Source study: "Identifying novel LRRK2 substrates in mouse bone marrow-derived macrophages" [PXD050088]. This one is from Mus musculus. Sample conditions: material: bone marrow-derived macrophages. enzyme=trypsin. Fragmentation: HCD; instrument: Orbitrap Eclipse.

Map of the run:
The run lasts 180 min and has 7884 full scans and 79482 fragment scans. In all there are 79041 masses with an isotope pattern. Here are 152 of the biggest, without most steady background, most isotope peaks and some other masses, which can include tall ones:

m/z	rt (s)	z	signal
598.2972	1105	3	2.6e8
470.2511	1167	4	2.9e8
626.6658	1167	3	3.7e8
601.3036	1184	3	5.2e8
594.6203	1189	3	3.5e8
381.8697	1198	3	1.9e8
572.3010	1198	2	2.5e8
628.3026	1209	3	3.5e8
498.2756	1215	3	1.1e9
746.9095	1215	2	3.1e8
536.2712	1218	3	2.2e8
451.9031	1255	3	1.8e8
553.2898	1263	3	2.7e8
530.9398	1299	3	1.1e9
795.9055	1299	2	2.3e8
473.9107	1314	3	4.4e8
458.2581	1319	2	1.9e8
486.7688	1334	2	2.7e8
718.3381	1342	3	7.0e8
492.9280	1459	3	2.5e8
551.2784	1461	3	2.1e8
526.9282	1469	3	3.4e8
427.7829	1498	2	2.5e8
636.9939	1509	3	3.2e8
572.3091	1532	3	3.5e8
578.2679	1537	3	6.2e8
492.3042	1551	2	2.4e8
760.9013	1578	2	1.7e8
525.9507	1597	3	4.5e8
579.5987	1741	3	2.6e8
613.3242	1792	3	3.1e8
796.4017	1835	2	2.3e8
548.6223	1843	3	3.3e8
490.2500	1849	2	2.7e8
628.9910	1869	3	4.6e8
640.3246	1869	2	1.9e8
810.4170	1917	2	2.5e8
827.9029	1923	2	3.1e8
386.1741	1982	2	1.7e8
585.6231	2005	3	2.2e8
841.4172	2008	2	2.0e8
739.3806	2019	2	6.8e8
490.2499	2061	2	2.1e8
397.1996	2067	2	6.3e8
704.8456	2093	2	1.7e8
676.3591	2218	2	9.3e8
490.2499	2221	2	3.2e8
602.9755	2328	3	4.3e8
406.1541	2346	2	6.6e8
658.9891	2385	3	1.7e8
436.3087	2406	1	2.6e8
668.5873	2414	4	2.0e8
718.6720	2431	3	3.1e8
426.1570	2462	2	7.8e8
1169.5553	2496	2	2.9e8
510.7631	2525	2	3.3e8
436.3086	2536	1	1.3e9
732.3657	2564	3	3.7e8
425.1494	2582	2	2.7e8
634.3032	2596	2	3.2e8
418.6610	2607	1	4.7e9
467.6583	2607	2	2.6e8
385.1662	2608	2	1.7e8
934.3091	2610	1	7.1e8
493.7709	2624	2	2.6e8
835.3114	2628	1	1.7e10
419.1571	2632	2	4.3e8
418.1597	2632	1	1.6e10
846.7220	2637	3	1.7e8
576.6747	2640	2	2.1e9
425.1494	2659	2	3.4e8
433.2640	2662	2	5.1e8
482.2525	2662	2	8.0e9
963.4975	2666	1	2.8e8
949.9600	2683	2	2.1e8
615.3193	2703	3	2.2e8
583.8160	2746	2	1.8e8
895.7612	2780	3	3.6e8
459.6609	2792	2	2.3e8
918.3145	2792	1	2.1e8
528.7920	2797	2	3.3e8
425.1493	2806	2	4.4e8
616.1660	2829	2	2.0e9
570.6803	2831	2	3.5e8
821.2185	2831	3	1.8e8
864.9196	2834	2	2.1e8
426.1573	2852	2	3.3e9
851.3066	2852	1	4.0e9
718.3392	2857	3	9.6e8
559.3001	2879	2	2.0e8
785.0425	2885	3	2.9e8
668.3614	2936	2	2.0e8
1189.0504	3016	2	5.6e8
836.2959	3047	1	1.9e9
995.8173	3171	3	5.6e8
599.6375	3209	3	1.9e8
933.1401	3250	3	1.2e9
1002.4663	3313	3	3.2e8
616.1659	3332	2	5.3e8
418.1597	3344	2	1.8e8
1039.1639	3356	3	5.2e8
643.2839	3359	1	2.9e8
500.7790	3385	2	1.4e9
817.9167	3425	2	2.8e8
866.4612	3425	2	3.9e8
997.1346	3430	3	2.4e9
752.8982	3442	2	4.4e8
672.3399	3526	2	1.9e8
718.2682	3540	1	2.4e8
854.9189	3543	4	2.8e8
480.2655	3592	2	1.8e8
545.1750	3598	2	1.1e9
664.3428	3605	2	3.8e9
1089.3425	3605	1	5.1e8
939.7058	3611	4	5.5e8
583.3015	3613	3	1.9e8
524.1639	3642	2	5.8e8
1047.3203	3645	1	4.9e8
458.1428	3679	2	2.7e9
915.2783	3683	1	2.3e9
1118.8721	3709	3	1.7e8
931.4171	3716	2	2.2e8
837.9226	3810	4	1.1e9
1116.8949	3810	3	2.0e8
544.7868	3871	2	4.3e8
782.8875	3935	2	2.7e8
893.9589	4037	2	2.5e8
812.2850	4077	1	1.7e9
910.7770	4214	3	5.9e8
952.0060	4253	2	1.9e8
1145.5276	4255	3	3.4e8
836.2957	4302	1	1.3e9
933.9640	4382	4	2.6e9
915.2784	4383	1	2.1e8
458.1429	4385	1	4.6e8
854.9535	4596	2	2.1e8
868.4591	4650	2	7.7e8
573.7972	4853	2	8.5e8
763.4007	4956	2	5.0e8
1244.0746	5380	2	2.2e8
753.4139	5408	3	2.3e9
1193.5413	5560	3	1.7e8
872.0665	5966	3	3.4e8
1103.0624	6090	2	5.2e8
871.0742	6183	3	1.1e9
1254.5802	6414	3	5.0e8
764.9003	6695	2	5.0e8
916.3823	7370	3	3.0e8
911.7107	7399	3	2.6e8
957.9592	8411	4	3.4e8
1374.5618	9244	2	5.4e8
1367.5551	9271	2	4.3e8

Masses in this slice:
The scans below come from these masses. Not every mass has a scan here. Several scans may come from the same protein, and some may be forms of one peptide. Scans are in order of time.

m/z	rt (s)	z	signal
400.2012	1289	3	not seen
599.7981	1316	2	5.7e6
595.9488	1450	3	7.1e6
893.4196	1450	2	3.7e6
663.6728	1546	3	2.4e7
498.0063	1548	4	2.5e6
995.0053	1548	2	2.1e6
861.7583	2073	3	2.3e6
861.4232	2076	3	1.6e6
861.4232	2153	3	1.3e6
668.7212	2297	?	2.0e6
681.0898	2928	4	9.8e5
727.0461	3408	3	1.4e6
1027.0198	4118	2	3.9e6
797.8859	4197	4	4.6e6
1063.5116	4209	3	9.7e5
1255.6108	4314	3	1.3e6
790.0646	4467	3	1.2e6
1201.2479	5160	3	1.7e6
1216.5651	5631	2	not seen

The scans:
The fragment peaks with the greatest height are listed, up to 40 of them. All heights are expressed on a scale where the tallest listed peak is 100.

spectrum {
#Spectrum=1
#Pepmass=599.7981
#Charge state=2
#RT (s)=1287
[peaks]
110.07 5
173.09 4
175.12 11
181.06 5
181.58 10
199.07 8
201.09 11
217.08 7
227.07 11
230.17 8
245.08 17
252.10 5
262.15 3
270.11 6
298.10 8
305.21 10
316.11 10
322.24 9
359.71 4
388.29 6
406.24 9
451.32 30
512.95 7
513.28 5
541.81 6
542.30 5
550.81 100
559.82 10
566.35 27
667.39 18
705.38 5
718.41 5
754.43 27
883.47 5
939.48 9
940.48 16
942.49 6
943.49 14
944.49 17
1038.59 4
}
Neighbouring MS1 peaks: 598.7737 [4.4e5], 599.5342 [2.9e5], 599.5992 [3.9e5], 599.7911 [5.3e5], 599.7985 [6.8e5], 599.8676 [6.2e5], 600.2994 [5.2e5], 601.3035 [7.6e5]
Top candidate: [TMTpro]-GGTHS[Phospho]LSR [weak, 60%] / [TMTpro]-GGT[Phospho]HSLSR [very weak, 20%] / [TMTpro]-GGTHSLS[Phospho]R [very weak, 10%]
Protein: Transmembrane protein 184B (Tmem184b, Q8BG09)
What each peak is (best match):
- immonium H, 110.07
- y(1), 175.12
- y(2), 262.15
- tag ion, 305.21
- prec-H3PO4^2+, 550.81

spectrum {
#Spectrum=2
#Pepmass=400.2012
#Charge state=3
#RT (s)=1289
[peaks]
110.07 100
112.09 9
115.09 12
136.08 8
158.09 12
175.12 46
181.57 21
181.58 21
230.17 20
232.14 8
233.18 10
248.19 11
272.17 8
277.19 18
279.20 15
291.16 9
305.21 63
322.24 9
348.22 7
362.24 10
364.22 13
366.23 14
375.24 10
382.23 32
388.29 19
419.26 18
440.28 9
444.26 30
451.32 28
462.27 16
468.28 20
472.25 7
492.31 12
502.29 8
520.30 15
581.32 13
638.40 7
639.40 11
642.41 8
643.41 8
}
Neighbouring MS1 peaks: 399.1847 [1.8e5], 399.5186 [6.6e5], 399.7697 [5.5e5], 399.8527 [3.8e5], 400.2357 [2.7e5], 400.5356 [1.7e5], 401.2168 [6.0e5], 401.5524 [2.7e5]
Top candidate: [TMTpro]-GGTHS[Phospho]LSR [strong, 90%] / [TMTpro]-GGTHSLS[Phospho]R [very weak, 5%]
Protein: Transmembrane protein 184B (Tmem184b, Q8BG09)
What each peak is (best match):
- immonium H, 110.07
- immonium R-NH3, 112.09
- y(1)-NH3, 158.09
- y(1), 175.12
- y(5)-H3PO4^2+, 291.16
- tag ion, 305.21
- b(1), 362.24
- y(3), 375.24
- b(2), 419.26
- y(4)-H3PO4, 444.26
- a(3), 492.31
- b(3)-H2O, 502.29
- b(3), 520.30
- y(5)-H3PO4, 581.32

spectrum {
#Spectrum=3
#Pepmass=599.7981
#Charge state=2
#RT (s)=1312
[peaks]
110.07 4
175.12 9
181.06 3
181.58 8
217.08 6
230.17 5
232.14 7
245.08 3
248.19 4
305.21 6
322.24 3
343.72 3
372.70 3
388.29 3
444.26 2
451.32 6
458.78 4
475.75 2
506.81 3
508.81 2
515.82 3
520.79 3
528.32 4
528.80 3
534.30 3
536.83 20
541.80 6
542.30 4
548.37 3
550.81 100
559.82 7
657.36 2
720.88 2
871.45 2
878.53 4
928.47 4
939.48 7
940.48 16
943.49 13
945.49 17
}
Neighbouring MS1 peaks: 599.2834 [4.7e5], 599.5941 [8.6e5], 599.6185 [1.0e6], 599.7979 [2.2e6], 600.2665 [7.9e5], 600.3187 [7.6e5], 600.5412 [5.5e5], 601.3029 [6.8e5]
Top candidate: [TMTpro]-GGTHSLS[Phospho]R [moderate, 75%] / [TMTpro]-GGTHS[Phospho]LSR [very weak, 10%]
Protein: Transmembrane protein 184B (Tmem184b, Q8BG09)
What each peak is (best match):
- immonium H, 110.07
- y(1), 175.12
- tag ion, 305.21
- b(5)^2+, 372.70
- y(4)-H3PO4, 444.26
- prec-H3PO4^2+, 550.81
- b(4), 657.36

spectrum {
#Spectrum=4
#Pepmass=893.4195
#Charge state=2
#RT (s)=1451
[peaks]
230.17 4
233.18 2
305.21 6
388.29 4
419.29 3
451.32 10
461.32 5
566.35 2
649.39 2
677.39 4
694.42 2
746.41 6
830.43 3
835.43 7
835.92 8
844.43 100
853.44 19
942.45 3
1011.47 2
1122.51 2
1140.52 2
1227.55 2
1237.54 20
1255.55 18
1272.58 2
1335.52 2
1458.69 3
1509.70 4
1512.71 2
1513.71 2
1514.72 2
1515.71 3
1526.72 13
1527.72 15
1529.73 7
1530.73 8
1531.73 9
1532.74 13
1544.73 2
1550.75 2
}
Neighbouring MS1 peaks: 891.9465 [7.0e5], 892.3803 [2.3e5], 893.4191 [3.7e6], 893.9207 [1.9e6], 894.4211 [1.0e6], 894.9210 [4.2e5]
Top candidate: [TMTpro]-RSES[Phospho]C[Carbamidomethyl]SEDK[TMTpro] [strong, 95%]
Protein: Biorientation of chromosomes in cell division protein 1-like 1 (Bod1l, E9Q6J5)
What each peak is:
- tag ion, 305.21
- y(1), 451.32
- b(1), 461.32
- y(2), 566.35
- a(3), 649.39
- b(3), 677.39
- b(4)-H3PO4, 746.41
- prec-H3PO4^2+, 844.43
- y(5), 942.45
- y(6)-H3PO4, 1011.47
- b(7)-H3PO4, 1122.51
- y(7)-H3PO4, 1140.52
- y(8)-H3PO4, 1227.55
- b(8)-H3PO4, 1237.54
- b(8), 1335.52

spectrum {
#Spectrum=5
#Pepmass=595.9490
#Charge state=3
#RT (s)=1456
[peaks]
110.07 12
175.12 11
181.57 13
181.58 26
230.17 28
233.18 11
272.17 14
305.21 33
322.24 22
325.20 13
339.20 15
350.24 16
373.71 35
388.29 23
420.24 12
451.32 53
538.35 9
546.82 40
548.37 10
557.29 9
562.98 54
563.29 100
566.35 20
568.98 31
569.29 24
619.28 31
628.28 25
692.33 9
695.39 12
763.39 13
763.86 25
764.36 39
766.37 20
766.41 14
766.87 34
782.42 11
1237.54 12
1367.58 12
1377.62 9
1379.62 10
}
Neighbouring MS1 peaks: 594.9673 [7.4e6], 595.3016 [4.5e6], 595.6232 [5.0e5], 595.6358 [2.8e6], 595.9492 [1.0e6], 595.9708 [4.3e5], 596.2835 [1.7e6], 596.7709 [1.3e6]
Top candidate: [TMTpro]-RSES[Phospho]C[Carbamidomethyl]SEDK[TMTpro] [strong, 95%]
Protein: Biorientation of chromosomes in cell division protein 1-like 1 (Bod1l, E9Q6J5)
What each peak is:
- tag ion, 305.21
- b(3)^2+, 339.20
- b(4)-H3PO4^2+, 373.71
- y(1), 451.32
- prec-H3PO4^3+, 563.29
- y(2), 566.35
- b(8)-H3PO4^2+, 619.28
- y(3), 695.39
- y(4), 782.42
- b(8)-H3PO4, 1237.54

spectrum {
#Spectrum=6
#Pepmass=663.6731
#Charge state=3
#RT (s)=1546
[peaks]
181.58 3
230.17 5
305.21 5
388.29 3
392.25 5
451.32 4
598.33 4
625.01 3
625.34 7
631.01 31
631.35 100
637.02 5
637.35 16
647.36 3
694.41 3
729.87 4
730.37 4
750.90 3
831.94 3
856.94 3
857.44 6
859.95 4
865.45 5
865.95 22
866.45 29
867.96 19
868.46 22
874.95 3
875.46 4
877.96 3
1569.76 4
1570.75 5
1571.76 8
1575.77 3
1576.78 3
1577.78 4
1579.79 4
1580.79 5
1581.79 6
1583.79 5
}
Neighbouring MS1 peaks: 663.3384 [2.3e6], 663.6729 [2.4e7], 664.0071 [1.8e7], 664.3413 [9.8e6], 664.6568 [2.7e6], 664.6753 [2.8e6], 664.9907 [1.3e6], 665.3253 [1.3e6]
Top candidate: [TMTpro]-SHS[Phospho]LSGARDNEK[TMTpro] [strong, 85%]
Protein: Transmembrane protein 184B (Tmem184b, Q8BG09)
What each peak is:
- tag ion, 305.21
- b(1), 392.25
- y(1), 451.32
- b(3)-H3PO4, 598.33
- prec-H3PO4^3+, 631.01
- y(9)^2+, 647.36
- y(3), 694.41
- y(11)-H2O, 1579.79
- y(11)-H2O isotope, 1580.79
- y(11)-H2O 2nd isotope, 1581.79

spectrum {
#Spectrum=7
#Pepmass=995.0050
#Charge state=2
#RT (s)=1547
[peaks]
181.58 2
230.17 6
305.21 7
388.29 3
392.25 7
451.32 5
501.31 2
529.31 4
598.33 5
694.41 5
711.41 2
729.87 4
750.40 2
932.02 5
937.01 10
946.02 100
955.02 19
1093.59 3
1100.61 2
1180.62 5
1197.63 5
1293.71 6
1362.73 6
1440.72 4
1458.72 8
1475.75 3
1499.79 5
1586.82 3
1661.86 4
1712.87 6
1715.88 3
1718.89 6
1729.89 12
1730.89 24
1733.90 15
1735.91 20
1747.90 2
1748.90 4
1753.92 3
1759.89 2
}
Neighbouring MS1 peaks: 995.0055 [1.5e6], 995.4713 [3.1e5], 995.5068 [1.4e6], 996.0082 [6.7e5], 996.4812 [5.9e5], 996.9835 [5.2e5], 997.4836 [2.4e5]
Same neutral mass as scan 6, in a different charge state and at about the same time. Shared peaks include that scan's b(1), y(1) and y(3).
Top candidate: [TMTpro]-SHS[Phospho]LSGARDNEK[TMTpro] [very strong, 99%]
Protein: Transmembrane protein 184B (Tmem184b, Q8BG09)
What each peak is:
- tag ion, 305.21
- b(1), 392.25
- y(1), 451.32
- a(2), 501.31
- b(2), 529.31
- b(3)-H3PO4, 598.33
- y(3), 694.41
- b(4)-H3PO4, 711.41
- y(11)-H3PO4^2+, 750.40
- prec-H3PO4^2+, 946.02
- y(7), 1093.59
- y(8), 1180.62
- b(9)-H3PO4, 1197.63
- y(9), 1293.71
- y(10)-H3PO4, 1362.73
- b(11)-H3PO4, 1440.72
- y(11)-H3PO4, 1499.79

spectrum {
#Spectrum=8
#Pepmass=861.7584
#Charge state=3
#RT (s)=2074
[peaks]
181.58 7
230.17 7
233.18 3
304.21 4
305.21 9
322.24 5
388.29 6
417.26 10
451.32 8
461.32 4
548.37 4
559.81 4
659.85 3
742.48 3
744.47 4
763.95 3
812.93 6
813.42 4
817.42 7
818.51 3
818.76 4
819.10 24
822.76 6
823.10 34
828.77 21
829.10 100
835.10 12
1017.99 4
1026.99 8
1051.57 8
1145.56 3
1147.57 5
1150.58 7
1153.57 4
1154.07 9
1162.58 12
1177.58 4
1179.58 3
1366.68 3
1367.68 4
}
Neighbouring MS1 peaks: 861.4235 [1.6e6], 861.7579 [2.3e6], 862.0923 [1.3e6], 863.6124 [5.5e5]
Top candidate: [TMTpro]-RSLTSSDDAESS[Phospho]EPERK[TMTpro] selected as M+1 [weak, 50%] / [TMTpro]-RSLTSSDDAES[Phospho]SEPERK[TMTpro] selected as M+1 [weak, 40%]
Protein: Biorientation of chromosomes in cell division protein 1-like 1 (Bod1l, E9Q6J5)
What each peak is (best match):
- y(2)^2+, 304.21
- tag ion, 305.21
- y(4)^2+, 417.26
- y(1), 451.32
- b(1), 461.32
- y(7)-H3PO4^2+, 559.81
- y(9)-H3PO4^2+, 659.85
- b(4)-H2O, 744.47
- prec-H3PO4^3+, 828.77
- prec-H3PO4^3+ isotope, 829.10
- b(7), 1051.57
- b(10), 1366.68
- b(10) isotope, 1367.68

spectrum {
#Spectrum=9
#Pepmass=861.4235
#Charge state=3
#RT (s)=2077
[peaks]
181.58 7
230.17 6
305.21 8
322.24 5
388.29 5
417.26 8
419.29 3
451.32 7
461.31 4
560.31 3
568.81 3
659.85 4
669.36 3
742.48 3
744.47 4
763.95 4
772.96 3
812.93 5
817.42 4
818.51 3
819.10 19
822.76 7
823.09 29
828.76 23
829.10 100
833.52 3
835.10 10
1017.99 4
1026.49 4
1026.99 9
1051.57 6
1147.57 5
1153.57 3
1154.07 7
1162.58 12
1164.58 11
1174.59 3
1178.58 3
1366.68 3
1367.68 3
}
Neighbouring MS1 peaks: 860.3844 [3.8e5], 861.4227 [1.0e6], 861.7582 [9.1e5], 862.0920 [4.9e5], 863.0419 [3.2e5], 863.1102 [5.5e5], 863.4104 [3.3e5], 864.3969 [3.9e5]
Top candidate: [TMTpro]-RSLTSSDDAES[Phospho]SEPERK[TMTpro] [weak, 45%] / [TMTpro]-RSLTSSDDAESS[Phospho]EPERK[TMTpro] [weak, 45%]
Protein: Biorientation of chromosomes in cell division protein 1-like 1 (Bod1l, E9Q6J5)
What each peak is (best match):
- tag ion, 305.21
- y(4)^2+, 417.26
- y(1), 451.32
- b(1), 461.31
- y(9)-H3PO4^2+, 659.85
- b(4)-H2O, 744.47
- prec-H3PO4^3+, 828.76
- y(4), 833.52
- b(7), 1051.57
- b(10), 1366.68
- b(10) isotope, 1367.68

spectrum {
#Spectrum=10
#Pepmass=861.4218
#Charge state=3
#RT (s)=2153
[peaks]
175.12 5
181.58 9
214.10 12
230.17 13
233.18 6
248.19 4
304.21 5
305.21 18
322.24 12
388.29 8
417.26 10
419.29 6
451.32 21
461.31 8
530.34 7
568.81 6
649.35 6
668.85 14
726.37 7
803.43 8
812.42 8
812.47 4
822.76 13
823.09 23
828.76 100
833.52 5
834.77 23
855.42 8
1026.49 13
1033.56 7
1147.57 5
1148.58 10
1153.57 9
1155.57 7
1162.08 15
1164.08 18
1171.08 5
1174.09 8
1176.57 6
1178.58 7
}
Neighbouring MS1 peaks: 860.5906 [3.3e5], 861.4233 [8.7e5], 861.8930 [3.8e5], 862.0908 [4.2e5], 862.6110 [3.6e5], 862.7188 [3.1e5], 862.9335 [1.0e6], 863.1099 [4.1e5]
Top candidate: [TMTpro]-RS[Phospho]LTSSDDAESSEPERK[TMTpro] [weak, 55%] / [TMTpro]-RSLTS[Phospho]SDDAESSEPERK[TMTpro] [very weak, 15%] / [TMTpro]-RSLTSS[Phospho]DDAESSEPERK[TMTpro] [very weak, 15%] / [TMTpro]-RSLT[Phospho]SSDDAESSEPERK[TMTpro] [very weak, 10%]
Protein: Biorientation of chromosomes in cell division protein 1-like 1 (Bod1l, E9Q6J5)
What each peak is (best match):
- y(2)^2+, 304.21
- tag ion, 305.21
- y(4)^2+, 417.26
- y(1), 451.32
- b(1), 461.31
- b(2)-H3PO4, 530.34
- y(7)^2+, 568.81
- y(9)^2+, 668.85
- y(10)^2+, 726.37
- prec-H3PO4^3+, 828.76
- y(4), 833.52
- prec-H2O^3+, 855.42
- b(7)-H3PO4, 1033.56
- b(8)-H3PO4, 1148.58

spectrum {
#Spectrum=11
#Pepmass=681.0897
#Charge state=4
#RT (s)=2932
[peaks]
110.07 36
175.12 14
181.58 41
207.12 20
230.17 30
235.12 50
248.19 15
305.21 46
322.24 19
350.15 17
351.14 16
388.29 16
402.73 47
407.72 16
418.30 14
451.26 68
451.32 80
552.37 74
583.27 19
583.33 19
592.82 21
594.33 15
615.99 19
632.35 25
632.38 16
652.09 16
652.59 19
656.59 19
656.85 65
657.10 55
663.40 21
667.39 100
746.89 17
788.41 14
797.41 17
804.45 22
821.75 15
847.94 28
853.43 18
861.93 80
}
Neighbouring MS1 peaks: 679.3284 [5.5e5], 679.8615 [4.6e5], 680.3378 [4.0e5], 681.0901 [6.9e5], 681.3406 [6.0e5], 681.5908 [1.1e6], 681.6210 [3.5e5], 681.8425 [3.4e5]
Top candidate: [TMTpro]-IET[Phospho]AQRQYSETEPHDTK[TMTpro] [weak, 60%] / [TMTpro]-IETAQRQYS[Phospho]ETEPHDTK[TMTpro] [very weak, 30%] / [TMTpro]-IETAQRQYSET[Phospho]EPHDTK[TMTpro] [very weak, 5%]
Protein: Biorientation of chromosomes in cell division protein 1-like 1 (Bod1l, E9Q6J5)
What each peak is (best match):
- immonium H, 110.07
- internal PH-CO, 207.12
- internal PH, 235.12
- tag ion, 305.21
- internal PHD, 350.15
- y(4)^2+, 402.73
- b(1), 418.30
- y(5)^2+, 451.26
- y(1), 451.32
- y(2), 552.37
- prec-H3PO4^4+, 656.59
- y(3), 667.39
- b(10)-H3PO4^2+, 746.89
- b(11)-H3PO4^2+, 797.41
- y(4), 804.45
- b(12)-H3PO4^2+, 861.93

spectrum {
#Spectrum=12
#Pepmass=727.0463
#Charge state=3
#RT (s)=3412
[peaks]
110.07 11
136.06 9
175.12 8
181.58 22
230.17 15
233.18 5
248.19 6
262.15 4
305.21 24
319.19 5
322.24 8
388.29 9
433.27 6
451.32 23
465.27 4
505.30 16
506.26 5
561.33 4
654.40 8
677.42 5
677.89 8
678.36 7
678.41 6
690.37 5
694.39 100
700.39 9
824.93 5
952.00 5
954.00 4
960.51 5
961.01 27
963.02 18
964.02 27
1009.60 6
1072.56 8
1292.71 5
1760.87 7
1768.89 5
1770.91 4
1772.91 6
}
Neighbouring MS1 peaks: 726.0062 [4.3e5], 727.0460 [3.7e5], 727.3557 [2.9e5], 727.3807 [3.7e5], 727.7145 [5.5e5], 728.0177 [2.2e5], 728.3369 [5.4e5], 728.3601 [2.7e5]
Top candidate: [TMTpro]-GAQEVS[Phospho]VDSEVSRK[TMTpro] [strong, 90%]
Protein: Biorientation of chromosomes in cell division protein 1-like 1 (Bod1l, E9Q6J5)
What each peak is:
- tag ion, 305.21
- b(2), 433.27
- y(1), 451.32
- y(6)^2+, 505.30
- b(3), 561.33
- y(3)-NH3, 677.42
- b(4), 690.37
- prec-H3PO4^3+, 694.39
- y(6), 1009.60
- b(8)-H3PO4, 1072.56
- y(9)-H3PO4, 1292.71

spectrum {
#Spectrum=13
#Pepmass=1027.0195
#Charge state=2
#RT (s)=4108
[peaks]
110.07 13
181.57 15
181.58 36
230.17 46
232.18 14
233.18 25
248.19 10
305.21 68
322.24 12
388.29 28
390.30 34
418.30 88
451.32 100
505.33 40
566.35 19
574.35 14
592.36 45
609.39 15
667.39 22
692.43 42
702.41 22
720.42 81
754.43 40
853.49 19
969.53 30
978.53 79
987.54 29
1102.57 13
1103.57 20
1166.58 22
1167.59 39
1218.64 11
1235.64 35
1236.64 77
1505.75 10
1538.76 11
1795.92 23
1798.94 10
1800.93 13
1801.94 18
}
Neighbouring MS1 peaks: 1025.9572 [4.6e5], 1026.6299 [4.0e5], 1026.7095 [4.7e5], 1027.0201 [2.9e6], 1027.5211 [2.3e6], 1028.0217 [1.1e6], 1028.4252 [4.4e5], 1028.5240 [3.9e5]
Top candidate: [TMTpro]-LSSQPS[Phospho]TDVSTDK[TMTpro] [weak, 55%] / [TMTpro]-LSSQPST[Phospho]DVSTDK[TMTpro] [weak, 45%]
Protein: Biorientation of chromosomes in cell division protein 1-like 1 (Bod1l, E9Q6J5)
What each peak is (best match):
- tag ion, 305.21
- a(1), 390.30
- b(1), 418.30
- y(1), 451.32
- b(2), 505.33
- y(2), 566.35
- b(3)-H2O, 574.35
- b(3), 592.36
- y(3), 667.39
- a(4), 692.43
- b(4)-H2O, 702.41
- b(4), 720.42
- y(4), 754.43
- y(5), 853.49
- b(7)-H3PO4, 987.54
- b(8)-H3PO4, 1102.57
- y(9)-H3PO4, 1235.64

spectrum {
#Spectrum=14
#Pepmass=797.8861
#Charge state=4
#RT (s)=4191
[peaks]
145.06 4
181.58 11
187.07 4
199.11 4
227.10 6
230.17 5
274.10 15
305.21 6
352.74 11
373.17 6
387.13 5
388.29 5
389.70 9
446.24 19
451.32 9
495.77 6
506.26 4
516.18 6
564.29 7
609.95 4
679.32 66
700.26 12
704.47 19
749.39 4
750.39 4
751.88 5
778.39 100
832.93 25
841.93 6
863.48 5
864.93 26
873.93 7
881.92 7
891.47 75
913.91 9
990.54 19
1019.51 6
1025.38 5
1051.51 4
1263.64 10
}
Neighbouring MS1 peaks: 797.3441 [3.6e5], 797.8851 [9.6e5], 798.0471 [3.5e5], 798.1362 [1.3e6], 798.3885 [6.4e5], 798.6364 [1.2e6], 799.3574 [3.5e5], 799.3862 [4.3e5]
Top candidate: [TMTpro]-GSDDVLVSGEVPEC[Carbamidomethyl]EVGHM[Oxidation]S[Phospho]PRK[TMTpro] [strong, 90%]
Protein: Biorientation of chromosomes in cell division protein 1-like 1 (Bod1l, E9Q6J5)
What each peak is:
- internal SG, 145.06
- internal GE, 187.07
- internal PE-CO, 199.11
- internal PE, 227.10
- internal SGE, 274.10
- tag ion, 305.21
- y(3)^2+, 352.74
- internal VSGE, 373.17
- internal PEC[Carbamidomethyl], 387.13
- y(1), 451.32
- internal PEC[Carbamidomethyl]E, 516.18
- b(3), 564.29
- b(4), 679.32
- y(3), 704.47
- a(5), 750.39
- y(10)-H3PO4^2+, 751.88
- b(5), 778.39
- a(6), 863.48
- y(12)-H3PO4^2+, 864.93
- y(12)-CH4SO^2+, 881.92
- b(6), 891.47
- y(12)^2+, 913.91
- b(7), 990.54
- b(10), 1263.64

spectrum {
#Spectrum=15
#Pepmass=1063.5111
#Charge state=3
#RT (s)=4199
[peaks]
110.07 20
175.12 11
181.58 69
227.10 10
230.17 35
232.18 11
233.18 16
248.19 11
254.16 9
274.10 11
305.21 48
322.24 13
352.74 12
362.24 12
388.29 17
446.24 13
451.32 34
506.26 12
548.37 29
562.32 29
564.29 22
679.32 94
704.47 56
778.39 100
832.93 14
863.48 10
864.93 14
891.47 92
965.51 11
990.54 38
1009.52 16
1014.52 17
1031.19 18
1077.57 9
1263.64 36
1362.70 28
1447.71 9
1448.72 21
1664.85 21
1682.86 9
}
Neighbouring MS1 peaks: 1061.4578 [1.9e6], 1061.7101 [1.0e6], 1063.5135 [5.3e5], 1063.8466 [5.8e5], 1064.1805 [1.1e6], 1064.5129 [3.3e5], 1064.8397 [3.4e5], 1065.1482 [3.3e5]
The same neutral mass as scan 14, in a different charge state and at about the same time. Recurring here: scan 14's b(4), b(5), b(6), b(7), b(10), y(1), y(3) and y(3)^2+.
Top candidate: [TMTpro]-GSDDVLVSGEVPEC[Carbamidomethyl]EVGHM[Oxidation]S[Phospho]PRK[TMTpro] [very strong, 99%]
Protein: Biorientation of chromosomes in cell division protein 1-like 1 (Bod1l, E9Q6J5)
What each peak is:
- immonium H, 110.07
- internal PE, 227.10
- internal PR, 254.16
- internal SGE, 274.10
- tag ion, 305.21
- y(3)^2+, 352.74
- b(1), 362.24
- y(1), 451.32
- b(3), 564.29
- b(4), 679.32
- y(3), 704.47
- b(5), 778.39
- a(6), 863.48
- y(12)-H3PO4^2+, 864.93
- b(6), 891.47
- b(7), 990.54
- b(8), 1077.57
- b(10), 1263.64
- b(11), 1362.70

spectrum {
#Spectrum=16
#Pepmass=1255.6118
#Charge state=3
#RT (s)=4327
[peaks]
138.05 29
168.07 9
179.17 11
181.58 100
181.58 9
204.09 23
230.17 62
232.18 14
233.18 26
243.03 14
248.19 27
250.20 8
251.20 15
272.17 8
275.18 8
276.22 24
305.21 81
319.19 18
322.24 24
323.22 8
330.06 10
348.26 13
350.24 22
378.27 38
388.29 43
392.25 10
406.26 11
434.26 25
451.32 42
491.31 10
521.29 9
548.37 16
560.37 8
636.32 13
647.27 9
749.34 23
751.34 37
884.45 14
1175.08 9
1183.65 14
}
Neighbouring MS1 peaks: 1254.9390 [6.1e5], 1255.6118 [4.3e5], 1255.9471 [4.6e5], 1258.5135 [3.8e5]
Top candidate: unassigned

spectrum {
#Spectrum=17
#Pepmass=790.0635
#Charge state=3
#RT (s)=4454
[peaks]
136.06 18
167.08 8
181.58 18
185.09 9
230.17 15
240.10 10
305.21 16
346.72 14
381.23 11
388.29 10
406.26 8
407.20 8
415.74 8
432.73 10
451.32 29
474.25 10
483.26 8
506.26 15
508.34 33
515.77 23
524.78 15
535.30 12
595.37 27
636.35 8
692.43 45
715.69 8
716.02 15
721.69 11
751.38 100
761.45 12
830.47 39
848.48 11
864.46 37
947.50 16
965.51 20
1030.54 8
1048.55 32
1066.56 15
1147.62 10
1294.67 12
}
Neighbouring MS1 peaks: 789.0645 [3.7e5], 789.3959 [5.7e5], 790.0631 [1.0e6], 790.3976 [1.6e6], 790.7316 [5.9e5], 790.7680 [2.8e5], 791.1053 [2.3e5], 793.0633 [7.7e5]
Top candidate: [TMTpro]-TETDITTVEQSS[Phospho]PSGK[TMTpro] [very strong, 98%]
Protein: Biorientation of chromosomes in cell division protein 1-like 1 (Bod1l, E9Q6J5)
What each peak is:
- internal PS-H2O, 167.08
- internal PS, 185.09
- tag ion, 305.21
- y(4)^2+, 346.72
- y(5)-H3PO4^2+, 381.23
- b(1), 406.26
- y(1), 451.32
- y(2), 508.34
- b(2), 535.30
- y(3), 595.37
- b(3), 636.35
- y(4), 692.43
- b(4), 751.38
- y(5)-H3PO4, 761.45
- y(6)-H3PO4, 848.48
- b(5), 864.46
- b(6)-H2O, 947.50
- b(6), 965.51
- b(7)-H2O, 1048.55
- b(7), 1066.56
- b(8)-H2O, 1147.62
- b(9), 1294.67

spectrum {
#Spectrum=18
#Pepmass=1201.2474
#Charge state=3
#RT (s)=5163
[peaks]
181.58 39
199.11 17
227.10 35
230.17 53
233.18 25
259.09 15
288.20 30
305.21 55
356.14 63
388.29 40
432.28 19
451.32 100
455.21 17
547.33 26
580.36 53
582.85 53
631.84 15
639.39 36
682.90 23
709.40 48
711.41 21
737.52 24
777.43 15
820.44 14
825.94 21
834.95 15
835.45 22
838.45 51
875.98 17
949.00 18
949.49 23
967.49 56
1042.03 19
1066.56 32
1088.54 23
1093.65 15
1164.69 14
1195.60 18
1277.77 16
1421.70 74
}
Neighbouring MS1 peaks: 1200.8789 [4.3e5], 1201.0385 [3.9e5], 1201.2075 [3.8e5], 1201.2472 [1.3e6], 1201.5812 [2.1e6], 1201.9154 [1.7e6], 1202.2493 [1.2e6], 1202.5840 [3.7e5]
Top candidate: [TMTpro]-K[TMTpro]GS[Phospho]TEALSGC[Carbamidomethyl]SVEADPEEVEEEEK[TMTpro] [strong, 90%] / [TMTpro]-K[TMTpro]GST[Phospho]EALSGC[Carbamidomethyl]SVEADPEEVEEEEK[TMTpro] [very weak, 5%]
Protein: Biorientation of chromosomes in cell division protein 1-like 1 (Bod1l, E9Q6J5)
What each peak is (best match):
- internal PE-CO, 199.11
- internal PE, 227.10
- internal EE, 259.09
- tag ion, 305.21
- internal PEE, 356.14
- b(3)-H3PO4^2+, 432.28
- y(1), 451.32
- internal PEEV, 455.21
- b(5)-H3PO4^2+, 547.33
- y(2), 580.36
- b(6)-H3PO4^2+, 582.85
- b(6)^2+, 631.84
- b(7)-H3PO4^2+, 639.39
- b(8)-H3PO4^2+, 682.90
- y(3), 709.40
- b(9)-H3PO4^2+, 711.41
- b(1), 737.52
- y(4)-H2O, 820.44
- b(11)-H3PO4^2+, 834.95
- b(11)-H3PO4^2+ isotope, 835.45
- y(4), 838.45
- b(13)-H3PO4^2+, 949.00
- y(5)-H2O, 949.49
- y(5), 967.49
- b(15)-H3PO4^2+, 1042.03
- y(6), 1066.56
- b(5)-H3PO4, 1093.65
- b(6)-H3PO4, 1164.69
- y(7), 1195.60
- b(7)-H3PO4, 1277.77
- y(9), 1421.70

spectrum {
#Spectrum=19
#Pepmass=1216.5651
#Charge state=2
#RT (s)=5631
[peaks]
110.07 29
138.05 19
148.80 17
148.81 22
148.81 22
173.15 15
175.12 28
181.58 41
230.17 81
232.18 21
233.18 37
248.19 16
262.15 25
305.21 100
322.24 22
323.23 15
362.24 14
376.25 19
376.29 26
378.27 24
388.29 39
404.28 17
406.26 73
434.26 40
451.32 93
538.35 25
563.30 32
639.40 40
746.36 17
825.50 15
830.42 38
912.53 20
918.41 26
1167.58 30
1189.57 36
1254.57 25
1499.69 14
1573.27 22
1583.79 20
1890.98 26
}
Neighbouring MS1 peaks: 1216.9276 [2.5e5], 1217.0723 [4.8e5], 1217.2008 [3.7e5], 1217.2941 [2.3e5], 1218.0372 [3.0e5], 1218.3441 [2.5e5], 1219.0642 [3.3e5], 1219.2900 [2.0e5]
Top candidate: [TMTpro]-EENS[Phospho]GDVEEFSSVTSK[TMTpro] [very strong, 99%]
Protein: Biorientation of chromosomes in cell division protein 1-like 1 (Bod1l, E9Q6J5)
What each peak is:
- tag ion, 305.21
- a(1), 406.26
- b(1), 434.26
- y(1), 451.32
- y(2), 538.35
- b(2), 563.30
- y(3), 639.40
- b(4)-H3PO4, 746.36
- y(5), 825.50
- y(6), 912.53
- b(6)-H3PO4, 918.41
- prec-H3PO4^2+, 1167.58

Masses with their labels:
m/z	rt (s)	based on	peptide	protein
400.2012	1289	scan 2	[TMTpro]-GGTHS[Phospho]LSR (site uncertain)	Tmem184b
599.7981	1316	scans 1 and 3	[TMTpro]-GGTHSLS[Phospho]R (site uncertain)	Tmem184b
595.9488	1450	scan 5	[TMTpro]-RSES[Phospho]C[Carbamidomethyl]SEDK[TMTpro]	Bod1l
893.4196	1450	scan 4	[TMTpro]-RSES[Phospho]C[Carbamidomethyl]SEDK[TMTpro]	Bod1l
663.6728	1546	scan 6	[TMTpro]-SHS[Phospho]LSGARDNEK[TMTpro]	Tmem184b
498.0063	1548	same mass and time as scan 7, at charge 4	[TMTpro]-SHS[Phospho]LSGARDNEK[TMTpro]	Tmem184b
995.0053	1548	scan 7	[TMTpro]-SHS[Phospho]LSGARDNEK[TMTpro]	Tmem184b
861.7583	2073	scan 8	[TMTpro]-RSLTSSDDAESS[Phospho]EPERK[TMTpro] selected as M+1 (site uncertain)	Bod1l
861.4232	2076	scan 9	[TMTpro]-RSLTSSDDAES[Phospho]SEPERK[TMTpro] (site uncertain)	Bod1l
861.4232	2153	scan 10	[TMTpro]-RS[Phospho]LTSSDDAESSEPERK[TMTpro] (site uncertain)	Bod1l
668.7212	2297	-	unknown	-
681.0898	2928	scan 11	[TMTpro]-IET[Phospho]AQRQYSETEPHDTK[TMTpro] (site uncertain)	Bod1l
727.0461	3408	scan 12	[TMTpro]-GAQEVS[Phospho]VDSEVSRK[TMTpro]	Bod1l
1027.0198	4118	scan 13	[TMTpro]-LSSQPS[Phospho]TDVSTDK[TMTpro] (site uncertain)	Bod1l
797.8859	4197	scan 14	[TMTpro]-GSDDVLVSGEVPEC[Carbamidomethyl]EVGHM[Oxidation]S[Phospho]PRK[TMTpro]	Bod1l
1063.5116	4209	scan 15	[TMTpro]-GSDDVLVSGEVPEC[Carbamidomethyl]EVGHM[Oxidation]S[Phospho]PRK[TMTpro]	Bod1l
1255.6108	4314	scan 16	unknown	-
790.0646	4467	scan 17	[TMTpro]-TETDITTVEQSS[Phospho]PSGK[TMTpro]	Bod1l
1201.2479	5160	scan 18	[TMTpro]-K[TMTpro]GS[Phospho]TEALSGC[Carbamidomethyl]SVEADPEEVEEEEK[TMTpro] (site uncertain)	Bod1l
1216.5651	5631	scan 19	[TMTpro]-EENS[Phospho]GDVEEFSSVTSK[TMTpro]	Bod1l

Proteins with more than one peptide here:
- Scans 1, 2, 3, 6 and 7: 2 peptides of Transmembrane protein 184B (Tmem184b, Q8BG09). These scans cover residues 378-397 of its 407 residues.
- Scans 4, 5, 8, 9, 10, 11, 12, 13, 14, 15, 17, 18 and 19: 9 peptides of Biorientation of chromosomes in cell division protein 1-like 1 (Bod1l, E9Q6J5). These scans cover residues 235-247, 861-869, 1222-1235, 1982-2004, 2679-2702, 2731-2763, 2830-2845 and 2887-2903 of its 3032 residues.